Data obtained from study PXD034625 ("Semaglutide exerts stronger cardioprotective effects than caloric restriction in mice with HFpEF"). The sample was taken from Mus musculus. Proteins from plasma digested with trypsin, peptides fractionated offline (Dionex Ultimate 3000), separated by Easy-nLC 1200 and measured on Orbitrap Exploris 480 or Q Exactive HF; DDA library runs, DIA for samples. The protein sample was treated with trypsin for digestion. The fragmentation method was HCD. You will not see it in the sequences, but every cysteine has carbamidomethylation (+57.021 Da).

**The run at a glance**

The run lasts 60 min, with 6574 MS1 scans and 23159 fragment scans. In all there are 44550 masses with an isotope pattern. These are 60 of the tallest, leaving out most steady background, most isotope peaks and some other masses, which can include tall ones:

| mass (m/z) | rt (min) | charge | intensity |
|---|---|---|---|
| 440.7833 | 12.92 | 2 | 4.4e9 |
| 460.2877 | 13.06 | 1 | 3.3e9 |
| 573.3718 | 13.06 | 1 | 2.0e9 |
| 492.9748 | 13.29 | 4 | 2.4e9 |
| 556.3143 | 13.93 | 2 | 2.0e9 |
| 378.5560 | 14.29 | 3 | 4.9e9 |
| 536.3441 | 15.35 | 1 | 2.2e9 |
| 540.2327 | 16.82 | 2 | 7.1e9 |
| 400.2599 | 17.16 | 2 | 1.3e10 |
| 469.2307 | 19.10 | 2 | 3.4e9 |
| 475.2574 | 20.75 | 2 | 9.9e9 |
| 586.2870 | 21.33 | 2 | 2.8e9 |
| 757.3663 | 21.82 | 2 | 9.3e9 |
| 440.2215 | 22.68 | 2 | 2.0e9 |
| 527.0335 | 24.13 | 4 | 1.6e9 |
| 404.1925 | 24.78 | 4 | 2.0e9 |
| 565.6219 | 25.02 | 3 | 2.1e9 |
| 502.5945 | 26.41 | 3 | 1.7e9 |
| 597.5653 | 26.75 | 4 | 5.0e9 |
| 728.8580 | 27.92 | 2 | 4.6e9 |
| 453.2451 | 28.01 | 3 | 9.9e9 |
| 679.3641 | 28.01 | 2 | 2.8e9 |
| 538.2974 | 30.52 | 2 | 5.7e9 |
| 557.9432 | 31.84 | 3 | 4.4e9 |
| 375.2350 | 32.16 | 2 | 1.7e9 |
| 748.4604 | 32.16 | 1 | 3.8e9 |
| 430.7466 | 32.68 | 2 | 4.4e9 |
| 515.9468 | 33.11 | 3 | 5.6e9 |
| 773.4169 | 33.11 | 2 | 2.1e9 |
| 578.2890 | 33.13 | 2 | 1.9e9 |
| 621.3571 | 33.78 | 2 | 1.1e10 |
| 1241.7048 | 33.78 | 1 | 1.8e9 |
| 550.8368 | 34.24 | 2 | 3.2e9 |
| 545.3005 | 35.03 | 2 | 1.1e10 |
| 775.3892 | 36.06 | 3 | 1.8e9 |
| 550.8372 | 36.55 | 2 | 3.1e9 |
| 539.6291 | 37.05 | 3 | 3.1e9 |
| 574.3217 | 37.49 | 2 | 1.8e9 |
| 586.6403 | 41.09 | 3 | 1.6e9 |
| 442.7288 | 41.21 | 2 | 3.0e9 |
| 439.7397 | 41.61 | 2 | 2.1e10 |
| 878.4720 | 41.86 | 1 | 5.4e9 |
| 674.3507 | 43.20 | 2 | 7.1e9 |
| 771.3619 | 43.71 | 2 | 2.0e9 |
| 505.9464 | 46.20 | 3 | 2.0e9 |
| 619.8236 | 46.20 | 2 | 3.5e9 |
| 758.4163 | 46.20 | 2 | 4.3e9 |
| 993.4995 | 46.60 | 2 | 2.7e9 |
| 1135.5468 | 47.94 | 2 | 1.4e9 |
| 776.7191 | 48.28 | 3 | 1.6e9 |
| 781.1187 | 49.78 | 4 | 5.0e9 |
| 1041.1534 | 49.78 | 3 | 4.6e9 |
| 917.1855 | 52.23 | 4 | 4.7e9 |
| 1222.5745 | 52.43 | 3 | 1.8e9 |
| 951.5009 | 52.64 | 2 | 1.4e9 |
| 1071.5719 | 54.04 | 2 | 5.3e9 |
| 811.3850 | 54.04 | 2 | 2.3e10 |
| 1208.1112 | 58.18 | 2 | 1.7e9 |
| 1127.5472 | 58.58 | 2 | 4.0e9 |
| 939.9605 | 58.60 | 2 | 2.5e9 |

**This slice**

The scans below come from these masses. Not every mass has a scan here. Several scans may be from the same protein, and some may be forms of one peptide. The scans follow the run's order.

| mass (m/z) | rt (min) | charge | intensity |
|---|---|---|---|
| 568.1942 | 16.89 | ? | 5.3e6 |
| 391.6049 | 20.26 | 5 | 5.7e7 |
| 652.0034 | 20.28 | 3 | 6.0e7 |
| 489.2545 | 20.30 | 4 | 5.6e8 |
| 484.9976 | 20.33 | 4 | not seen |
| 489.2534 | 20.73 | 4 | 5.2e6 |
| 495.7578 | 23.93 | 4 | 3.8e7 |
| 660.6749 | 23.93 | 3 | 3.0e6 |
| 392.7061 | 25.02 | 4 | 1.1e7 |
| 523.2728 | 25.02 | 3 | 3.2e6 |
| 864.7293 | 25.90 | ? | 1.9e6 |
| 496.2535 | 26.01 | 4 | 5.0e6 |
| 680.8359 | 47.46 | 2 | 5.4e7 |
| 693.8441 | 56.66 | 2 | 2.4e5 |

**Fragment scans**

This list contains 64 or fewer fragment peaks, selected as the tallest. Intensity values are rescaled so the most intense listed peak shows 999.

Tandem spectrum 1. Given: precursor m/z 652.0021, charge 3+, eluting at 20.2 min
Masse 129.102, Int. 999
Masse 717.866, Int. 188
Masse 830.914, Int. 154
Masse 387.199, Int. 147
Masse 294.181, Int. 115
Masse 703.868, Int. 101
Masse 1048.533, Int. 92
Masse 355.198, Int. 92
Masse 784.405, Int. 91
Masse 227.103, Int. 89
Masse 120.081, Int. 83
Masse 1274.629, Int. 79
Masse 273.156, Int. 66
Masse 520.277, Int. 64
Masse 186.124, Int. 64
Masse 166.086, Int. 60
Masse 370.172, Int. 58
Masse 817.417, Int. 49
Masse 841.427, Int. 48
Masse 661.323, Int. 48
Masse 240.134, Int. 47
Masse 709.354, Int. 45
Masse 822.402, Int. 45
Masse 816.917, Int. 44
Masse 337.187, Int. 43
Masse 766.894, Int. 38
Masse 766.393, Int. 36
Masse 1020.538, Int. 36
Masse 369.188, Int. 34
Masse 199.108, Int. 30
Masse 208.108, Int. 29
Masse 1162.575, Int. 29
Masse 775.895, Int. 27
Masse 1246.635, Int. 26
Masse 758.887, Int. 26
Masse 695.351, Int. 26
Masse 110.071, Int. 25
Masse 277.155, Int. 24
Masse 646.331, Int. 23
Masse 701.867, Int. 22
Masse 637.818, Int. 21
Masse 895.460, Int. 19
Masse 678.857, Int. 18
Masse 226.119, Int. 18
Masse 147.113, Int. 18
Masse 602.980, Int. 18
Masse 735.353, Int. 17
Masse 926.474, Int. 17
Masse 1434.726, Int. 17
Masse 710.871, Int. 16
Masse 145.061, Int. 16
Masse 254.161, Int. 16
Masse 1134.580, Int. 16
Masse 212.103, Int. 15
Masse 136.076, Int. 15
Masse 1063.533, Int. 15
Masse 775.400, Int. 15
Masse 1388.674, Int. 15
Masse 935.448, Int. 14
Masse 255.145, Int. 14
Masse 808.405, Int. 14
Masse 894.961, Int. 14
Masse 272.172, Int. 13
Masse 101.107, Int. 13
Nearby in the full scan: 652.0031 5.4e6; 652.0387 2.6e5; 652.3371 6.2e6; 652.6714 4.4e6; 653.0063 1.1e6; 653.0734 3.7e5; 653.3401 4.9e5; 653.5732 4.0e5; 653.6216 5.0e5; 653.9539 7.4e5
Putative peptide: SGKNPNHFRPEGLPEKF
Certainty: 99%
Source protein: Serum amyloid A-4 protein (Saa4, P31532)
Interpreted peaks: 717.866 -> b13++ | 830.914 -> b15++ | 387.199 -> b4+ | 294.181 -> y2+ | 355.198 -> int(PEK) | 784.405 -> y13++ | 227.103 -> int(PE) | 120.081 -> immonium F | 273.156 -> b3+ | 520.277 -> y4+ | 186.124 -> int(GK) | 166.086 -> y1+ | 370.172 -> b4-NH3+ | 841.427 -> y14++ | 661.323 -> b12++ | 709.354 -> b13-NH3++ | 822.402 -> b15-NH3++ | 337.187 -> int(PEK-H2O) | 766.894 -> b14++ 13C | 766.393 -> b14++ | 369.188 -> b4-H2O+ | 199.108 -> int(PE-CO) | 775.895 -> y13-NH3++ | 110.071 -> immonium H | 277.155 -> y2-NH3+ | 646.331 -> parent-NH3+++ | 895.460 -> b16++ 13C | 678.857 -> y11++ | 735.353 -> b7+ | 1434.726 -> b13+ | 145.061 -> b2+ | 254.161 -> int(RP) | 212.103 -> int(NP) | 775.400 -> y13-H2O++ | 255.145 -> b3-H2O+ | 894.961 -> b16++ | 101.107 -> immonium K

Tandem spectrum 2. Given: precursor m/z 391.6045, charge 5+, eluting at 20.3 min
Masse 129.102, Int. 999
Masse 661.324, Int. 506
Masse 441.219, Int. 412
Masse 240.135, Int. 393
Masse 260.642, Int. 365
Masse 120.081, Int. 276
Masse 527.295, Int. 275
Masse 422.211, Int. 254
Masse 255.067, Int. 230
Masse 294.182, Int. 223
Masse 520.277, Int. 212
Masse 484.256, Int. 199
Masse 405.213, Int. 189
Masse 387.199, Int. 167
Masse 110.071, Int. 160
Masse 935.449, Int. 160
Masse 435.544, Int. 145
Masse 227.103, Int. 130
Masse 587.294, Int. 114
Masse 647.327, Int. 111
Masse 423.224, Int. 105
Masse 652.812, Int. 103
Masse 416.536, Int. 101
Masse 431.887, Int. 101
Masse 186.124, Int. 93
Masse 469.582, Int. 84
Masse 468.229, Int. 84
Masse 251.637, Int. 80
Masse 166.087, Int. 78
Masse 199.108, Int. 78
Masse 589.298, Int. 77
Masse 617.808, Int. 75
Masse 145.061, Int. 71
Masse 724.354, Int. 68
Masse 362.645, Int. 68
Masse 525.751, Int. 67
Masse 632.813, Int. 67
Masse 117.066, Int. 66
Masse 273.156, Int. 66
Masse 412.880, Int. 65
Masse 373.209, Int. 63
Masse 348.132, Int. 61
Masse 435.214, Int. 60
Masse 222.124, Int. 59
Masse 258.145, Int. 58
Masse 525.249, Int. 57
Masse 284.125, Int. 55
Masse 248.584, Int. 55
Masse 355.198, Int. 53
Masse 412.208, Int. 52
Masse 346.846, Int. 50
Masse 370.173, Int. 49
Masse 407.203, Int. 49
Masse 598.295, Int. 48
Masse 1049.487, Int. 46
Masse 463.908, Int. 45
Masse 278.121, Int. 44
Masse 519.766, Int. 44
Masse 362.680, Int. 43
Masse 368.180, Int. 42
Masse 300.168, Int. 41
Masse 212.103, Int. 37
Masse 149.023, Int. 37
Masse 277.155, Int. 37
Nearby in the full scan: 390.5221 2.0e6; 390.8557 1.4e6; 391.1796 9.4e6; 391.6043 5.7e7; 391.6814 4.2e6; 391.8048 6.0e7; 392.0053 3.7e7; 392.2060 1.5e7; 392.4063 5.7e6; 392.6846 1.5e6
The same neutral mass as scan 1, at another charge and at about the same time. The peaks in common include scan 1's b2+, b3+, b4+, b12++, y1+, y2+ and y4+.
Putative peptide: SGKNPNHFRPEGLPEKF
Certainty: 99%
Source protein: Serum amyloid A-4 protein (Saa4, P31532)
Interpreted peaks: 661.324 -> b12++ | 441.219 -> b12+++ | 240.135 -> int(EK-H2O) | 260.642 -> y4++ | 120.081 -> immonium F | 422.211 -> b11+++ | 294.182 -> y2+ | 520.277 -> y4+ | 484.256 -> b5+ | 405.213 -> y3-H2O+ | 387.199 -> b4+ | 110.071 -> immonium H | 227.103 -> int(PE) | 423.224 -> y3+ | 652.812 -> b12-NH3++ | 186.124 -> int(GK) | 251.637 -> y4-H2O++ | 166.087 -> y1+ | 199.108 -> int(PE-CO) | 145.061 -> b2+ | 632.813 -> b11++ | 117.066 -> a2+ | 273.156 -> b3+ | 258.145 -> int(EK) | 284.125 -> int(PEG) | 355.198 -> int(PEK) | 346.846 -> b9+++ | 370.173 -> b4-NH3+ | 598.295 -> b6+ | 519.766 -> b9++ | 368.180 -> b7++ | 300.168 -> int(GKN) | 212.103 -> int(NP) | 277.155 -> y2-NH3+

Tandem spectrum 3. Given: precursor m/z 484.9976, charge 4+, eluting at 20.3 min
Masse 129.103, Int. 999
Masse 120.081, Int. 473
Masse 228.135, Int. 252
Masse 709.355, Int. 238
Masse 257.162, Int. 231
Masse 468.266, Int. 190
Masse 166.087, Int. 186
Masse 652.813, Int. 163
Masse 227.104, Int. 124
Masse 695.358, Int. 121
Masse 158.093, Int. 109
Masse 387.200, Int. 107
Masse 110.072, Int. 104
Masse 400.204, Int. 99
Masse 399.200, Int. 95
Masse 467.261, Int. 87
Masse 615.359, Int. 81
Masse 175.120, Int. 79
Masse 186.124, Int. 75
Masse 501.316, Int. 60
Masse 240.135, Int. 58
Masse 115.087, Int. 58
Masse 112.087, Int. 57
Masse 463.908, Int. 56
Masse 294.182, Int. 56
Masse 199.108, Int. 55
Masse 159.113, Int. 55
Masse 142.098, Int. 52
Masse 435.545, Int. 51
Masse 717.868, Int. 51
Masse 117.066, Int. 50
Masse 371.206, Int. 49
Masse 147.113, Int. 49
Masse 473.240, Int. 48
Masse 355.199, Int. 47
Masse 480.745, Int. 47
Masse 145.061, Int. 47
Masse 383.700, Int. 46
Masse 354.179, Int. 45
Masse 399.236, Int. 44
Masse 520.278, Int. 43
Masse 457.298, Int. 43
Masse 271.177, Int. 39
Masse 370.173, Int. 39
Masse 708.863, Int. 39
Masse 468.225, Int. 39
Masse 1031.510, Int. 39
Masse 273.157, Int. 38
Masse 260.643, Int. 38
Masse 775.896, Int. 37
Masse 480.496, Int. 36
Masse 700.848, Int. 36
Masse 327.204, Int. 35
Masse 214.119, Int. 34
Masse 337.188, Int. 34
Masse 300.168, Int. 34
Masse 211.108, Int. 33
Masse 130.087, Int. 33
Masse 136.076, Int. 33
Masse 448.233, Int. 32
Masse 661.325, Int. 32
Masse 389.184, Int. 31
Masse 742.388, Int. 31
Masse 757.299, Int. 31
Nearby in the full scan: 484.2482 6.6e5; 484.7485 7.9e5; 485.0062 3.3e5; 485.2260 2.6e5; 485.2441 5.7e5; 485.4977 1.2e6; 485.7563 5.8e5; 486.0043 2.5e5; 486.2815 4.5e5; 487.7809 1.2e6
Putative peptide: SGKNPN[-17.0265]HFRPEGLPEKF
Certainty: 35%
Source protein: Serum amyloid A-4 protein (Saa4, P31532), if the peptide is right
Interpreted peaks: 120.081 -> immonium F | 709.355 -> b13++ | 166.087 -> y1+ | 652.813 -> b12++ | 387.200 -> b4+ | 110.072 -> immonium H | 112.087 -> immonium R-NH3 | 294.182 -> y2+ | 435.545 -> b12+++ | 117.066 -> a2+ | 473.240 -> b13+++ | 355.199 -> int(PEK) | 480.745 -> parent-NH3++++ | 145.061 -> b2+ | 520.278 -> y4+ | 370.173 -> b4-NH3+ | 273.157 -> b3+ | 260.643 -> y4++ | 775.896 -> y13++ | 480.496 -> parent-H2O++++ | 700.848 -> b13-NH3++ | 337.188 -> int(PEK-H2O) | 300.168 -> int(GKN)

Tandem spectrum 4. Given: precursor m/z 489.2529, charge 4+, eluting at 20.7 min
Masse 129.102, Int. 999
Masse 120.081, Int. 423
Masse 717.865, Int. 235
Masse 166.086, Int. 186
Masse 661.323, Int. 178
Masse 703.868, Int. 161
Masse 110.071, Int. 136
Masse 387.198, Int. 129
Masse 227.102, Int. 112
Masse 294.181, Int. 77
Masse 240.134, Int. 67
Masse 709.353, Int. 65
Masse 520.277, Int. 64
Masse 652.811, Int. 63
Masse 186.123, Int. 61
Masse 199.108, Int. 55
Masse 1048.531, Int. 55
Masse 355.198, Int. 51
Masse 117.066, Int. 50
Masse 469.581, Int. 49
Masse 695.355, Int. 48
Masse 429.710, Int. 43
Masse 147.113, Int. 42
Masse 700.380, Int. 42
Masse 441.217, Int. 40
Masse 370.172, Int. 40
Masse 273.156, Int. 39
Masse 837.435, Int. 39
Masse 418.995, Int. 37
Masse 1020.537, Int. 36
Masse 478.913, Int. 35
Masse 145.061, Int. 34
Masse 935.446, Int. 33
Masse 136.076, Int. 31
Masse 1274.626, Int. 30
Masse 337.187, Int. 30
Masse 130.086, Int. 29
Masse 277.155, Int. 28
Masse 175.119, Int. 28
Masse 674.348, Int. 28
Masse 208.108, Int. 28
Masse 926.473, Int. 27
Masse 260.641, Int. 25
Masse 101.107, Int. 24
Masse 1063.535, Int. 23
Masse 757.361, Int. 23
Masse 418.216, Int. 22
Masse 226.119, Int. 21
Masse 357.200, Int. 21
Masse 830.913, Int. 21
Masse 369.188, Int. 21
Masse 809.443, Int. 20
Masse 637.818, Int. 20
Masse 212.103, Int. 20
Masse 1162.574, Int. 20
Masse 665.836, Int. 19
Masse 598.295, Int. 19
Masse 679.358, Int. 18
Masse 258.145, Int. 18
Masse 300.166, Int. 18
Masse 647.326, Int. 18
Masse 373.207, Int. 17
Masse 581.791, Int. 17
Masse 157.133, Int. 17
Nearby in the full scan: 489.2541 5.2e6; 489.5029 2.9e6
Same neutral mass as scan 1, in a different charge state and at about the same time. Shared peaks include scan 1's b3+, b4+, b12++, b13++, b15++, y1+, y2+ and y4+.
Putative peptide: SGKNPNHFRPEGLPEKF
Certainty: 99%
Source protein: Serum amyloid A-4 protein (Saa4, P31532)
Interpreted peaks: 120.081 -> immonium F | 717.865 -> b13++ | 166.086 -> y1+ | 661.323 -> b12++ | 110.071 -> immonium H | 387.198 -> b4+ | 227.102 -> int(PE) | 294.181 -> y2+ | 240.134 -> int(EK-H2O) | 709.353 -> b13-NH3++ | 520.277 -> y4+ | 652.811 -> b12-NH3++ | 186.123 -> int(GK) | 199.108 -> int(PE-CO) | 355.198 -> int(PEK) | 117.066 -> a2+ | 441.217 -> b12+++ | 370.172 -> b4-NH3+ | 273.156 -> b3+ | 478.913 -> b13+++ | 145.061 -> b2+ | 337.187 -> int(PEK-H2O) | 277.155 -> y2-NH3+ | 260.641 -> y4++ | 101.107 -> immonium K | 830.913 -> b15++ | 369.188 -> b4-H2O+ | 212.103 -> int(NP) | 598.295 -> b6+ | 258.145 -> int(EK) | 300.166 -> int(GKN)

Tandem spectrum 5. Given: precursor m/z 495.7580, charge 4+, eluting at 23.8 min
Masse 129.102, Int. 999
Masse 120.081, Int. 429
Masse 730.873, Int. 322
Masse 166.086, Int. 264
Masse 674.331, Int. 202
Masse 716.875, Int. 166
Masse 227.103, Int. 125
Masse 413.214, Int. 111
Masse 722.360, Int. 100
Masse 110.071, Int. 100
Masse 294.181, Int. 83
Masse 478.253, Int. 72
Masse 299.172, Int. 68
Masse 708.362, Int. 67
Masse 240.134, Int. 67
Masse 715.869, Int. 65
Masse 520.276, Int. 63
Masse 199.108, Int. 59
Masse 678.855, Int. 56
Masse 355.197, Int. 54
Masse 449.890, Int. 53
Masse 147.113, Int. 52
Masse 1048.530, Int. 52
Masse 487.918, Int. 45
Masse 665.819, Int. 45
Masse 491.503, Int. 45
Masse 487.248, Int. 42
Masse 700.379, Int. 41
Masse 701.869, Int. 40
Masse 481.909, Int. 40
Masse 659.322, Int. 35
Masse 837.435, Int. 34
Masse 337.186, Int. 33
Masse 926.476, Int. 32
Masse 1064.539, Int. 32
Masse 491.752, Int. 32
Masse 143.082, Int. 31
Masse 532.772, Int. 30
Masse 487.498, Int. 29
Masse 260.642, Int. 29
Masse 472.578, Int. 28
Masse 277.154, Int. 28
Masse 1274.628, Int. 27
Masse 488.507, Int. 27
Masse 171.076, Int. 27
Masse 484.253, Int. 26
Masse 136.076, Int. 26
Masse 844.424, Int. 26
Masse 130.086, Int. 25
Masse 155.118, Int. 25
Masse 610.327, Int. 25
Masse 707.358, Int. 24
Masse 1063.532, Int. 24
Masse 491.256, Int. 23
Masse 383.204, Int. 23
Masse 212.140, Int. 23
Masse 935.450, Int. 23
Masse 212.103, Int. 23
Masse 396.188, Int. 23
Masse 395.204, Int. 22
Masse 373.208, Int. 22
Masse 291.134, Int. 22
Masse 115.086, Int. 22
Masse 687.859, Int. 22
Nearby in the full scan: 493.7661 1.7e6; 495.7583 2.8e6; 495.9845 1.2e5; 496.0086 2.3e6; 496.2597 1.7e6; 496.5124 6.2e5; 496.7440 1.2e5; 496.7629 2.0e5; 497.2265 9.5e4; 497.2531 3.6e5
Relative to scan 2, this peptide measures about 26.02 Da heavier. The peaks in common include scan 2's y1+, y2+, y4+ and y4++. Moved by the same mass, divided by the ion's charge: that scan's b2+ to 171.076, b3+ to 299.172, b4+ to 413.214, b9++ to 532.772, b12++ to 674.331.
Putative peptide: [+26.0157]-SGKNPNHFRPEGLPEKF
Certainty: 85%
Source protein: Serum amyloid A-4 protein (Saa4, P31532)
Interpreted peaks: 120.081 -> immonium F | 730.873 -> b13++ | 166.086 -> y1+ | 674.331 -> b12++ | 227.103 -> int(PE) | 413.214 -> b4+ | 722.360 -> b13-NH3++ | 110.071 -> immonium H | 294.181 -> y2+ | 299.172 -> b3+ | 520.276 -> y4+ | 199.108 -> int(PE-CO) | 678.855 -> y11++ | 355.197 -> int(PEK) | 449.890 -> b12+++ | 665.819 -> b12-NH3++ | 491.503 -> parent-NH3++++ | 337.186 -> int(PEK-H2O) | 1064.539 -> b9+ | 491.752 -> parent-NH3++++ 13C | 143.082 -> a2+ | 532.772 -> b9++ | 260.642 -> y4++ | 277.154 -> y2-NH3+ | 171.076 -> b2+ | 610.327 -> y10++ | 491.256 -> parent-H2O++++ | 383.204 -> int(RPE) | 212.103 -> int(NP) | 396.188 -> b4-NH3+ | 395.204 -> b4-H2O+

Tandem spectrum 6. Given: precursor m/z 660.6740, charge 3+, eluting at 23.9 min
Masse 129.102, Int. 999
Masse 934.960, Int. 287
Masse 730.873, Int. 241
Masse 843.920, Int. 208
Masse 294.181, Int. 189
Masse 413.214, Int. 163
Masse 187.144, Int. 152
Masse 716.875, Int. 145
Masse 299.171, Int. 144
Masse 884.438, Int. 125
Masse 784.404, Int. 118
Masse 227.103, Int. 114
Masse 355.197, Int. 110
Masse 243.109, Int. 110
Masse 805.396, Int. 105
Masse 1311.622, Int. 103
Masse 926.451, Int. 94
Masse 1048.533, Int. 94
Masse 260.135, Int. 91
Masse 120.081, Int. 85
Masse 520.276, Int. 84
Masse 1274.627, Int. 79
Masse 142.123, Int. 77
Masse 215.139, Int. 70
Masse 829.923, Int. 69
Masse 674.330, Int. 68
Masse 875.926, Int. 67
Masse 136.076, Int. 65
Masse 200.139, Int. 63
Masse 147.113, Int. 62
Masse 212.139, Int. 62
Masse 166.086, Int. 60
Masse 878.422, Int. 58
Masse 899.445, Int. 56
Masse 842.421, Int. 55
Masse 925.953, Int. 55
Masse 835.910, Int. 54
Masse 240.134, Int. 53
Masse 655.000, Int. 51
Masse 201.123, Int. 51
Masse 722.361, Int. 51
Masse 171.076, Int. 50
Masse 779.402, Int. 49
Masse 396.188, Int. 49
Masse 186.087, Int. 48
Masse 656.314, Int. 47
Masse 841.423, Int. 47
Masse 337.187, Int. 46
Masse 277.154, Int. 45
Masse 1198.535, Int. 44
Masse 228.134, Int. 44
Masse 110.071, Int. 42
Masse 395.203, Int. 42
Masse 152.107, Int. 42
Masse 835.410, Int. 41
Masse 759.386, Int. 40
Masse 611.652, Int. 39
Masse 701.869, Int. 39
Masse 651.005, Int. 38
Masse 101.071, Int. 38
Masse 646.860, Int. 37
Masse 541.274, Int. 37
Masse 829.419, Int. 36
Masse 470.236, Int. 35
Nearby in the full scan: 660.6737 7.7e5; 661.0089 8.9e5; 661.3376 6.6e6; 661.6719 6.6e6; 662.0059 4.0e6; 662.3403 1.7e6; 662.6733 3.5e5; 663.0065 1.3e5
The same neutral mass as scan 5, at another charge and at about the same time. Recurring here: scan 5's b2+, b3+, b4+, b12++, b13++, y1+, y2+ and y4+.
Putative peptide: [+26.0157]-SGKNPNHFRPEGLPEKF
Certainty: 85%
Source protein: Serum amyloid A-4 protein (Saa4, P31532)
Interpreted peaks: 730.873 -> b13++ | 843.920 -> b15++ | 294.181 -> y2+ | 413.214 -> b4+ | 299.171 -> b3+ | 784.404 -> y13++ | 355.197 -> int(PEK) | 120.081 -> immonium F | 520.276 -> y4+ | 674.330 -> b12++ | 166.086 -> y1+ | 899.445 -> y8-NH3+ | 835.910 -> b15-NH3++ 13C | 655.000 -> parent-NH3+++ | 722.361 -> b13-NH3++ | 171.076 -> b2+ | 779.402 -> b14++ | 396.188 -> b4-NH3+ | 841.423 -> y14++ | 337.187 -> int(PEK-H2O) | 277.154 -> y2-NH3+ | 110.071 -> immonium H | 395.203 -> b4-H2O+ | 835.410 -> b15-NH3++

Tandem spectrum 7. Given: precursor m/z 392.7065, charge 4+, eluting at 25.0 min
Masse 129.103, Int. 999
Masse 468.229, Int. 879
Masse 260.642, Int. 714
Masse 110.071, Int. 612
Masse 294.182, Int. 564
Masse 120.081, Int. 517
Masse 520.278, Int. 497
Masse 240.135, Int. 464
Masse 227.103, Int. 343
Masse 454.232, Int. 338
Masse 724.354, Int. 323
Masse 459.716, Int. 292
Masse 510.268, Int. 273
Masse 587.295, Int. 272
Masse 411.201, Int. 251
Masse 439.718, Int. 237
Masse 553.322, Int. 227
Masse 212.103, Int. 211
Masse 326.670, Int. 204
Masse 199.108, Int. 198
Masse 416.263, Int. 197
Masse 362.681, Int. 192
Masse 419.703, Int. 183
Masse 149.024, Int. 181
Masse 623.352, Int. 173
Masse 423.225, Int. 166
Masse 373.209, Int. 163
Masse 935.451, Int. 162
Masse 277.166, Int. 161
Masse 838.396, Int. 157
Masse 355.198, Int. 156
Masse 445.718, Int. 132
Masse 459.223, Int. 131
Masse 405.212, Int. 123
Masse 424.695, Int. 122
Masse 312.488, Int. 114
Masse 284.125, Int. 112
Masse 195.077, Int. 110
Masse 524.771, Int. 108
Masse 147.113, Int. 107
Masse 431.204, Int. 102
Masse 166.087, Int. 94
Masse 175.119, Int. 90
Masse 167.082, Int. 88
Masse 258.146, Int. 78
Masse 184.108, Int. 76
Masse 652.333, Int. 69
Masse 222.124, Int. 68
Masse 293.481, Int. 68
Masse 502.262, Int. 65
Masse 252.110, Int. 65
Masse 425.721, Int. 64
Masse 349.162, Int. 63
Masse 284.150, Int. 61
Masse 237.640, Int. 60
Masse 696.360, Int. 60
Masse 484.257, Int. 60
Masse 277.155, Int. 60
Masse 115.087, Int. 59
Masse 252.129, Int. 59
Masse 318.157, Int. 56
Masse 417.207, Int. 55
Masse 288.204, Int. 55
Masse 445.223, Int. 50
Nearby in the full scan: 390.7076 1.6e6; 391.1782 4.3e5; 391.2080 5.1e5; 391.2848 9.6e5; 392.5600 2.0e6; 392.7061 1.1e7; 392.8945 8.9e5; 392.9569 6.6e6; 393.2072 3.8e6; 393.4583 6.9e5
Compared with scan 4, this peptide measures about 386.19 Da lighter. The peaks in common include scan 4's y1+, y2+, y4+ and y4++. Moved by the same mass, divided by the ion's charge: that scan's b6+ to 212.103 (b2+ here), b12++ to 468.229 (b8++ here), b12+++ to 312.488 (b8+++ here), b13++ to 524.771 (b9++ here).
Putative peptide: PNHFRPEGLPEKF
Certainty: 99%
Source protein: Serum amyloid A-4 protein (Saa4, P31532)
Interpreted peaks: 468.229 -> b8++ | 260.642 -> y4++ | 110.071 -> immonium H | 294.182 -> y2+ | 120.081 -> immonium F | 520.278 -> y4+ | 240.135 -> int(EK-H2O) | 227.103 -> int(PE) | 459.716 -> b8-NH3++ | 439.718 -> b7++ | 212.103 -> b2+ | 326.670 -> b5++ | 199.108 -> int(PE-CO) | 423.225 -> y3+ | 935.451 -> b8+ | 355.198 -> int(PEK) | 459.223 -> b8-H2O++ | 405.212 -> y3-H2O+ | 312.488 -> b8+++ | 284.125 -> int(PEG) | 195.077 -> b2-NH3+ | 524.771 -> b9++ | 431.204 -> b7-NH3++ | 166.087 -> y1+ | 258.146 -> int(EK) | 184.108 -> a2+ | 652.333 -> b5+ | 293.481 -> b7+++ | 502.262 -> y4-H2O+ | 252.110 -> int(NH) | 349.162 -> b3+ | 277.155 -> y2-NH3+ | 252.129 -> y4-NH3++ | 318.157 -> b5-NH3++

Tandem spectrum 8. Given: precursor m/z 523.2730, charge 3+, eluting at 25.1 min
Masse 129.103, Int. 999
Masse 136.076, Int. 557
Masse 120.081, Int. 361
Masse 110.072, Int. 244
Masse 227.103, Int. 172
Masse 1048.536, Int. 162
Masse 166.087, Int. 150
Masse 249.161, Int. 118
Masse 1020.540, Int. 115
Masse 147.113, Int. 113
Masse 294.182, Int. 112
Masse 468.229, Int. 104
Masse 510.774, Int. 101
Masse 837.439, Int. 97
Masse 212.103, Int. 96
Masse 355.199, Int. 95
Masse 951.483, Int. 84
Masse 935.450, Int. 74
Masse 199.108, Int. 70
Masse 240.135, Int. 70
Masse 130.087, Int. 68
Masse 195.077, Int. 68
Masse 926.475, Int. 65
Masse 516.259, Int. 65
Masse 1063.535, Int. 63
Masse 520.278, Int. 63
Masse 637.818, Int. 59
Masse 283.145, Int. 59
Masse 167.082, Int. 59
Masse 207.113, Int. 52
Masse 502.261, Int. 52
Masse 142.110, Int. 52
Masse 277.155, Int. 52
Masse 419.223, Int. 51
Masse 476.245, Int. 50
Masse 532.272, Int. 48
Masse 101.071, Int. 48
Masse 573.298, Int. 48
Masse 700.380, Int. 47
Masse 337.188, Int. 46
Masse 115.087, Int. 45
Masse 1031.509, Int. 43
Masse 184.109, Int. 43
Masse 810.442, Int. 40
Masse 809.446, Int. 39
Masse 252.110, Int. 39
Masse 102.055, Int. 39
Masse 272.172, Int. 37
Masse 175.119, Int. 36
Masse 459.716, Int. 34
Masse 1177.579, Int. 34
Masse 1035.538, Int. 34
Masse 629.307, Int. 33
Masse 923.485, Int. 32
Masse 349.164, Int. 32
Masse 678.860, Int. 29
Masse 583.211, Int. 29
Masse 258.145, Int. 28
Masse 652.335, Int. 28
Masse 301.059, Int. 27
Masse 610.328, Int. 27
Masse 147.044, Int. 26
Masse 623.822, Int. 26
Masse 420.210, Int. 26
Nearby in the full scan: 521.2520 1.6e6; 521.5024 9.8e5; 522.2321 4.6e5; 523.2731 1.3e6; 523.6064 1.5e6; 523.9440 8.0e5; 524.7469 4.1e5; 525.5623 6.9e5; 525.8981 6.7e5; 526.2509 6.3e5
Same neutral mass as scan 7, at another charge and at about the same time. Shared peaks include scan 7's b2+, b3+, b5+, b8+, b8++, y1+, y2+ and y4+.
Putative peptide: PNHFRPEGLPEKF
Certainty: 99%
Source protein: Serum amyloid A-4 protein (Saa4, P31532)
Interpreted peaks: 120.081 -> immonium F | 110.072 -> immonium H | 1048.536 -> b9+ | 166.087 -> y1+ | 1020.540 -> a9+ | 294.182 -> y2+ | 468.229 -> b8++ | 212.103 -> b2+ | 355.199 -> int(PEK) | 935.450 -> b8+ | 195.077 -> b2-NH3+ | 516.259 -> b9-NH3++ | 520.278 -> y4+ | 637.818 -> b11++ | 277.155 -> y2-NH3+ | 573.298 -> b10++ | 337.188 -> int(PEK-H2O) | 1031.509 -> b9-NH3+ | 184.109 -> a2+ | 102.055 -> immonium E | 459.716 -> b8-NH3++ | 629.307 -> b11-NH3++ | 349.164 -> b3+ | 678.860 -> y11++ | 652.335 -> b5+ | 610.328 -> y10++

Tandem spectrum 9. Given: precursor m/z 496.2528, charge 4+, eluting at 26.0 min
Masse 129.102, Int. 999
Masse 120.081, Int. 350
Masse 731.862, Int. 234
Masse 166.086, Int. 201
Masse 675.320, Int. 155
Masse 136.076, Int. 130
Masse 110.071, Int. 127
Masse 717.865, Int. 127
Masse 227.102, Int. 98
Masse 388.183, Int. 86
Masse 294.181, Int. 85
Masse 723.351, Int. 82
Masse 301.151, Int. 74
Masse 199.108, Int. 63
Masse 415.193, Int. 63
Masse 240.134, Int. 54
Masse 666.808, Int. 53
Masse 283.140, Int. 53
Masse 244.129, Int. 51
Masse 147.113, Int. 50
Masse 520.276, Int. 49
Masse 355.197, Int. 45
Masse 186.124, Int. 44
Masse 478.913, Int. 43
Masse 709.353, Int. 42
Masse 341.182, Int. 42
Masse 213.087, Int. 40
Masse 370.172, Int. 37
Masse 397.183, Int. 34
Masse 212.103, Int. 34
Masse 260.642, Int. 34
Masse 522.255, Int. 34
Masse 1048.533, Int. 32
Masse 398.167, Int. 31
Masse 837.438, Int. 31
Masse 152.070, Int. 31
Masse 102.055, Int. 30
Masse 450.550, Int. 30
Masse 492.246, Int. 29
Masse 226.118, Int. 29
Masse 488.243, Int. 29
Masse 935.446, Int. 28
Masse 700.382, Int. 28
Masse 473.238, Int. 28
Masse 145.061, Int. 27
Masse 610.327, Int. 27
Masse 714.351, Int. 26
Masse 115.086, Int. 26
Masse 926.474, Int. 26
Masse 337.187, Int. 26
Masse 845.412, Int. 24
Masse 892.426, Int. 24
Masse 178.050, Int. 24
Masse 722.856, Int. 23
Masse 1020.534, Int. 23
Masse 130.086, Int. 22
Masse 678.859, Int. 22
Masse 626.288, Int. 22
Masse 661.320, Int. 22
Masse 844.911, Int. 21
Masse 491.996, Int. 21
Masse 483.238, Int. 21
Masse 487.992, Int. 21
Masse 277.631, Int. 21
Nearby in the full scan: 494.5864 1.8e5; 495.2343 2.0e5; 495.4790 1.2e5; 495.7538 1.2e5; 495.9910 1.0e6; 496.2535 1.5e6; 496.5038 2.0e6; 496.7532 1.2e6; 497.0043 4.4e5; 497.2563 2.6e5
Putative peptide: [+27.9949]-SGKNPNHFRPEGLPEKF
Certainty: 40%
Not ruled out: SGK[+27.9949]NPNHFRPEGLPEKF (prob. 35%); S[+27.9949]GKNPNHFRPEGLPEKF (prob. 15%)
The doubt is over which residue is modified.
Source protein: Serum amyloid A-4 protein (Saa4, P31532)
Interpreted peaks, assuming the first: 120.081 -> immonium F | 731.862 -> b13++ | 166.086 -> y1+ | 675.320 -> b12++ | 110.071 -> immonium H | 227.102 -> int(PE) | 294.181 -> y2+ | 723.351 -> b13-NH3++ | 301.151 -> b3+ | 199.108 -> int(PE-CO) | 415.193 -> b4+ | 666.808 -> b12-NH3++ | 283.140 -> b3-H2O+ | 520.276 -> y4+ | 355.197 -> int(PEK) | 186.124 -> int(GK) | 397.183 -> b4-H2O+ | 212.103 -> int(NP) | 260.642 -> y4++ | 398.167 -> b4-NH3+ | 102.055 -> immonium E | 450.550 -> b12+++ | 492.246 -> parent-NH3++++ 13C | 488.243 -> b13+++ | 145.061 -> a2+ | 610.327 -> y10++ | 337.187 -> int(PEK-H2O) | 845.412 -> b15++ 13C | 722.856 -> b13-H2O++ | 678.859 -> y11++ | 626.288 -> b6+ | 844.911 -> b15++ | 491.996 -> parent-NH3++++

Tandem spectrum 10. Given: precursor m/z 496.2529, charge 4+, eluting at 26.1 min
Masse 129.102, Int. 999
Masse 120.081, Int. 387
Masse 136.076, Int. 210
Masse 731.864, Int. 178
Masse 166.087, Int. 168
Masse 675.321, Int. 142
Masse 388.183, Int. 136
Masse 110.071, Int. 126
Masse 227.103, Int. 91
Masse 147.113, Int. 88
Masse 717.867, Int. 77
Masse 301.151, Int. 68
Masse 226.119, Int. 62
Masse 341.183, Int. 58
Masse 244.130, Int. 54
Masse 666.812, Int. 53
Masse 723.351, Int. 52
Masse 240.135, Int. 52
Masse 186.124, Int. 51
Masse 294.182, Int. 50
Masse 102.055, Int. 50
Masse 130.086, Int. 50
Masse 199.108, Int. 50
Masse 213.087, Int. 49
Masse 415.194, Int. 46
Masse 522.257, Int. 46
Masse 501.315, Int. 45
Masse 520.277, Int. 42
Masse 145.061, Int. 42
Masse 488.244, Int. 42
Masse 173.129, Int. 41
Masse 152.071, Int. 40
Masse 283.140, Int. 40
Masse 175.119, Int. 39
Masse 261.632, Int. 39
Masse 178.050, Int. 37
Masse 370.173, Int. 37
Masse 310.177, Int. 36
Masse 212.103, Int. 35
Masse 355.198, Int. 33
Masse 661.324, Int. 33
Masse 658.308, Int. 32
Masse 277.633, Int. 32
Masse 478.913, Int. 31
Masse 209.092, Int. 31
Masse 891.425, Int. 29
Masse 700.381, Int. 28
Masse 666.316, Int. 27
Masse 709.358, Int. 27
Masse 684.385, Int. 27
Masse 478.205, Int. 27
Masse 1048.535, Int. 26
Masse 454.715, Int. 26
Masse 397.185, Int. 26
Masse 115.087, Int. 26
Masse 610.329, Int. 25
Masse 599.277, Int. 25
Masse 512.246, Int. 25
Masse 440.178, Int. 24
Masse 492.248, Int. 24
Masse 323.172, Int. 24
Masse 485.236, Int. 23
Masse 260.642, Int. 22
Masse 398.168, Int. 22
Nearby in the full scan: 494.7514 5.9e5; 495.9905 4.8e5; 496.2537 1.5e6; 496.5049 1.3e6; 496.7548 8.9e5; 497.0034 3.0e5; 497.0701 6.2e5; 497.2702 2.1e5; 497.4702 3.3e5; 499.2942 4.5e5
Putative peptide: [+27.9949]-SGKNPNHFRPEGLPEKF
Certainty: 45%
Not ruled out: SGK[+27.9949]NPNHFRPEGLPEKF (prob. 30%); S[+27.9949]GKNPNHFRPEGLPEKF (prob. 10%)
The doubt is over which residue is modified.
Source protein: Serum amyloid A-4 protein (Saa4, P31532)
Interpreted peaks, assuming the first: 120.081 -> immonium F | 731.864 -> b13++ | 166.087 -> y1+ | 675.321 -> b12++ | 110.071 -> immonium H | 301.151 -> b3+ | 666.812 -> b12-NH3++ | 723.351 -> b13-NH3++ | 294.182 -> y2+ | 102.055 -> immonium E | 415.194 -> b4+ | 520.277 -> y4+ | 145.061 -> a2+ | 488.244 -> b13+++ | 283.140 -> b3-H2O+ | 355.198 -> int(PEK) | 666.316 -> b12-H2O++ | 397.185 -> b4-H2O+ | 610.329 -> y10++ | 512.246 -> b5+ | 260.642 -> y4++ | 398.168 -> b4-NH3+

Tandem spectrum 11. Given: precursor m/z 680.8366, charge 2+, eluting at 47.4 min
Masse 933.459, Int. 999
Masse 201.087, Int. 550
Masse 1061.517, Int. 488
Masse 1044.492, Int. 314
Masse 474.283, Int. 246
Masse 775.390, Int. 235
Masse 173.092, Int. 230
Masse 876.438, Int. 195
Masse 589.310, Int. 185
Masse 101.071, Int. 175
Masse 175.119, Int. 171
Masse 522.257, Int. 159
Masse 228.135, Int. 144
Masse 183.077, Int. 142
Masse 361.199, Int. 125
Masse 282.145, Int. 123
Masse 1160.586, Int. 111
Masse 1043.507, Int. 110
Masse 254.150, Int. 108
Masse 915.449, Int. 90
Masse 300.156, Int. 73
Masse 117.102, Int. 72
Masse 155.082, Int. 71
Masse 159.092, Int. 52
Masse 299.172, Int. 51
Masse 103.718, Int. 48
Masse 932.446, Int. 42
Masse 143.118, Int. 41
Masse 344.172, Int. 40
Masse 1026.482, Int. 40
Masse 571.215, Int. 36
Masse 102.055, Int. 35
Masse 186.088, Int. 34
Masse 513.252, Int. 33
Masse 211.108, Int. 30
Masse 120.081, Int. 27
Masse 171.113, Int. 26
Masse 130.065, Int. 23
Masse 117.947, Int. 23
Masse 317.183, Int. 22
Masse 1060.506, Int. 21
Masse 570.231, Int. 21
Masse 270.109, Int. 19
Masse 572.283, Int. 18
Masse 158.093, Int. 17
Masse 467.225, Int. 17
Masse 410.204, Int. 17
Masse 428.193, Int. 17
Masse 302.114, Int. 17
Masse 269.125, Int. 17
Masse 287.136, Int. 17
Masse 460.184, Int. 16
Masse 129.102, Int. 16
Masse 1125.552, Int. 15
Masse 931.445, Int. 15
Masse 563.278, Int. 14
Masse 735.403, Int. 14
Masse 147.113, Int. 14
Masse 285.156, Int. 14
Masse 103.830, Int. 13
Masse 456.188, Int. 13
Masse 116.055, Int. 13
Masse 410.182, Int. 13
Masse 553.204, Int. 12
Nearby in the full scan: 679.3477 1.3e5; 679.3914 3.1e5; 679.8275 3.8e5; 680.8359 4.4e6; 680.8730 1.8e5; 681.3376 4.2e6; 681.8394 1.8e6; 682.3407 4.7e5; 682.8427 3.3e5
Putative peptide: EAVQGTWDLWR
Certainty: 99%
Source protein: Serum amyloid A-4 protein (Saa4, P31532)
Interpreted peaks: 933.459 -> y7+ | 201.087 -> b2+ | 1061.517 -> y8+ | 1044.492 -> y8-NH3+ | 474.283 -> y3+ | 775.390 -> y5+ | 173.092 -> a2+ | 876.438 -> y6+ | 589.310 -> y4+ | 101.071 -> immonium Q | 175.119 -> y1+ | 522.257 -> y8-H2O++ | 228.135 -> int(VQ) | 183.077 -> b2-H2O+ | 361.199 -> y2+ | 282.145 -> b3-H2O+ | 1160.586 -> y9+ | 1043.507 -> y8-H2O+ | 915.449 -> y7-H2O+ | 300.156 -> b3+ | 159.092 -> immonium W | 299.172 -> int(AVQ) | 143.118 -> int(AV-CO) | 344.172 -> y2-NH3+ | 102.055 -> a1+ | 186.088 -> int(QG) | 171.113 -> int(AV) | 572.283 -> y4-NH3+ | 158.093 -> y1-NH3+ | 410.204 -> b4-H2O+ | 302.114 -> int(WD) | 269.125 -> int(QGT-H2O) | 287.136 -> int(QGT) | 460.184 -> int(GTWD) | 285.156 -> int(VQG)

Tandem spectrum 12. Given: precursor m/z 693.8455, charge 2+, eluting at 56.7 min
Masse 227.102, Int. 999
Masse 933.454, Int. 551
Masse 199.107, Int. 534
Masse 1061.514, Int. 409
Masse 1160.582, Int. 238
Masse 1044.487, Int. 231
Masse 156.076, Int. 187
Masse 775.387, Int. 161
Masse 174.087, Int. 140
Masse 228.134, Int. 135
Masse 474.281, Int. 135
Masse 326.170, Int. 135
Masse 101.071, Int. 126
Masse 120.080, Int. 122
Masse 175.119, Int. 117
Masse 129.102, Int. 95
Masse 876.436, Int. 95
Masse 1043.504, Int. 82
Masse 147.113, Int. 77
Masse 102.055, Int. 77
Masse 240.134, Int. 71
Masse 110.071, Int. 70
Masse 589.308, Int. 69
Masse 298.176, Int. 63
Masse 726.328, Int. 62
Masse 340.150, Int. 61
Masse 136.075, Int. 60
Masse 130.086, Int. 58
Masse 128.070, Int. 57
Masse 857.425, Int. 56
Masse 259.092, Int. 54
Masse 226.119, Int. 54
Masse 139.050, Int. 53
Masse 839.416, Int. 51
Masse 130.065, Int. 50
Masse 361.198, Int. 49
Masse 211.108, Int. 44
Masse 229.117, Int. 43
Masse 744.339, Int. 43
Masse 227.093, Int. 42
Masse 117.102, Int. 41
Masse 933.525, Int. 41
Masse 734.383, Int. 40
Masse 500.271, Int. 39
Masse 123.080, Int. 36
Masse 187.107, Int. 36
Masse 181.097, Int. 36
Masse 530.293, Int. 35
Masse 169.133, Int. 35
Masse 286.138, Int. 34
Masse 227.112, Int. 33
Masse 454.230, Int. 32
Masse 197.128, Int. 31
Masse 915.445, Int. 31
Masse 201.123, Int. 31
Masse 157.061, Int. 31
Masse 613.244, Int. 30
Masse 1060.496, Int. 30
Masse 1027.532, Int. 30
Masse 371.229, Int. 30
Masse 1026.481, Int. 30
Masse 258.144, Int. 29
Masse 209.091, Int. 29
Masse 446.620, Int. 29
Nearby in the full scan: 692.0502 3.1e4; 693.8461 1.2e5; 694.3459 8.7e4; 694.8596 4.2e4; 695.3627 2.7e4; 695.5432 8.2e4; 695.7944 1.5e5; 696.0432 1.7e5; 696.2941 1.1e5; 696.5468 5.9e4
Against scan 11, this peptide measures about 26.02 Da heavier. The peaks in common include scan 11's y2+, y3+, y4+, y5+, y6+, y7+, y8+ and y9+. Shifted by that mass: scan 11's b2+ to 227.102, b3+ to 326.170.
Putative peptide: [+26.0157]-EAVQGTWDLWR
Certainty: 85%
Source protein: Serum amyloid A-4 protein (Saa4, P31532)
Interpreted peaks: 227.102 -> b2+ | 933.454 -> y7+ | 199.107 -> a2+ | 1061.514 -> y8+ | 1160.582 -> y9+ | 1044.487 -> y8-NH3+ | 775.387 -> y5+ | 228.134 -> int(VQ) | 474.281 -> y3+ | 326.170 -> b3+ | 101.071 -> immonium Q | 175.119 -> y1+ | 876.436 -> y6+ | 1043.504 -> y8-H2O+ | 102.055 -> immonium E | 589.308 -> y4+ | 298.176 -> a3+ | 128.070 -> a1+ | 361.198 -> y2+ | 229.117 -> int(DL) | 454.230 -> b4+ | 915.445 -> y7-H2O+ | 201.123 -> int(DL-CO) | 1026.481 -> b9+ | 209.091 -> b2-H2O+

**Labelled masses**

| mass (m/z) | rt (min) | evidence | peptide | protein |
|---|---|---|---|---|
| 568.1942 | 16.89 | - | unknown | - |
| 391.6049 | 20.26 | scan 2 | SGKNPNHFRPEGLPEKF | Saa4 |
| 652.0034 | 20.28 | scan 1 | SGKNPNHFRPEGLPEKF | Saa4 |
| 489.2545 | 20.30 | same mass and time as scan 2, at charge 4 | SGKNPNHFRPEGLPEKF | Saa4 |
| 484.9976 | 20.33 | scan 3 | SGKNPN[-17.0265]HFRPEGLPEKF (only a guess) | Saa4, if the peptide is right |
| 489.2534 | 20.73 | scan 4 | SGKNPNHFRPEGLPEKF | Saa4 |
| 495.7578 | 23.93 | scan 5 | [+26.0157]-SGKNPNHFRPEGLPEKF | Saa4 |
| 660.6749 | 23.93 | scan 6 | [+26.0157]-SGKNPNHFRPEGLPEKF | Saa4 |
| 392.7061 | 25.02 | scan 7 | PNHFRPEGLPEKF | Saa4 |
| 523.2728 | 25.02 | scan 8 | PNHFRPEGLPEKF | Saa4 |
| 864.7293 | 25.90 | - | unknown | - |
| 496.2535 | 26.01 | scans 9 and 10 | [+27.9949]-SGKNPNHFRPEGLPEKF (site uncertain) | Saa4 |
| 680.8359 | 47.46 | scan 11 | EAVQGTWDLWR | Saa4 |
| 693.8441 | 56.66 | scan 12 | [+26.0157]-EAVQGTWDLWR | Saa4 |

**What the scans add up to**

- Scans 1, 2, 4, 5, 6, 7, 8, 9, 10, 11 and 12: 3 peptides of Serum amyloid A-4 protein (Saa4, P31532). These scans cover residues 27-37 and 114-130 of its 130 residues. Scan 3 may belong here too.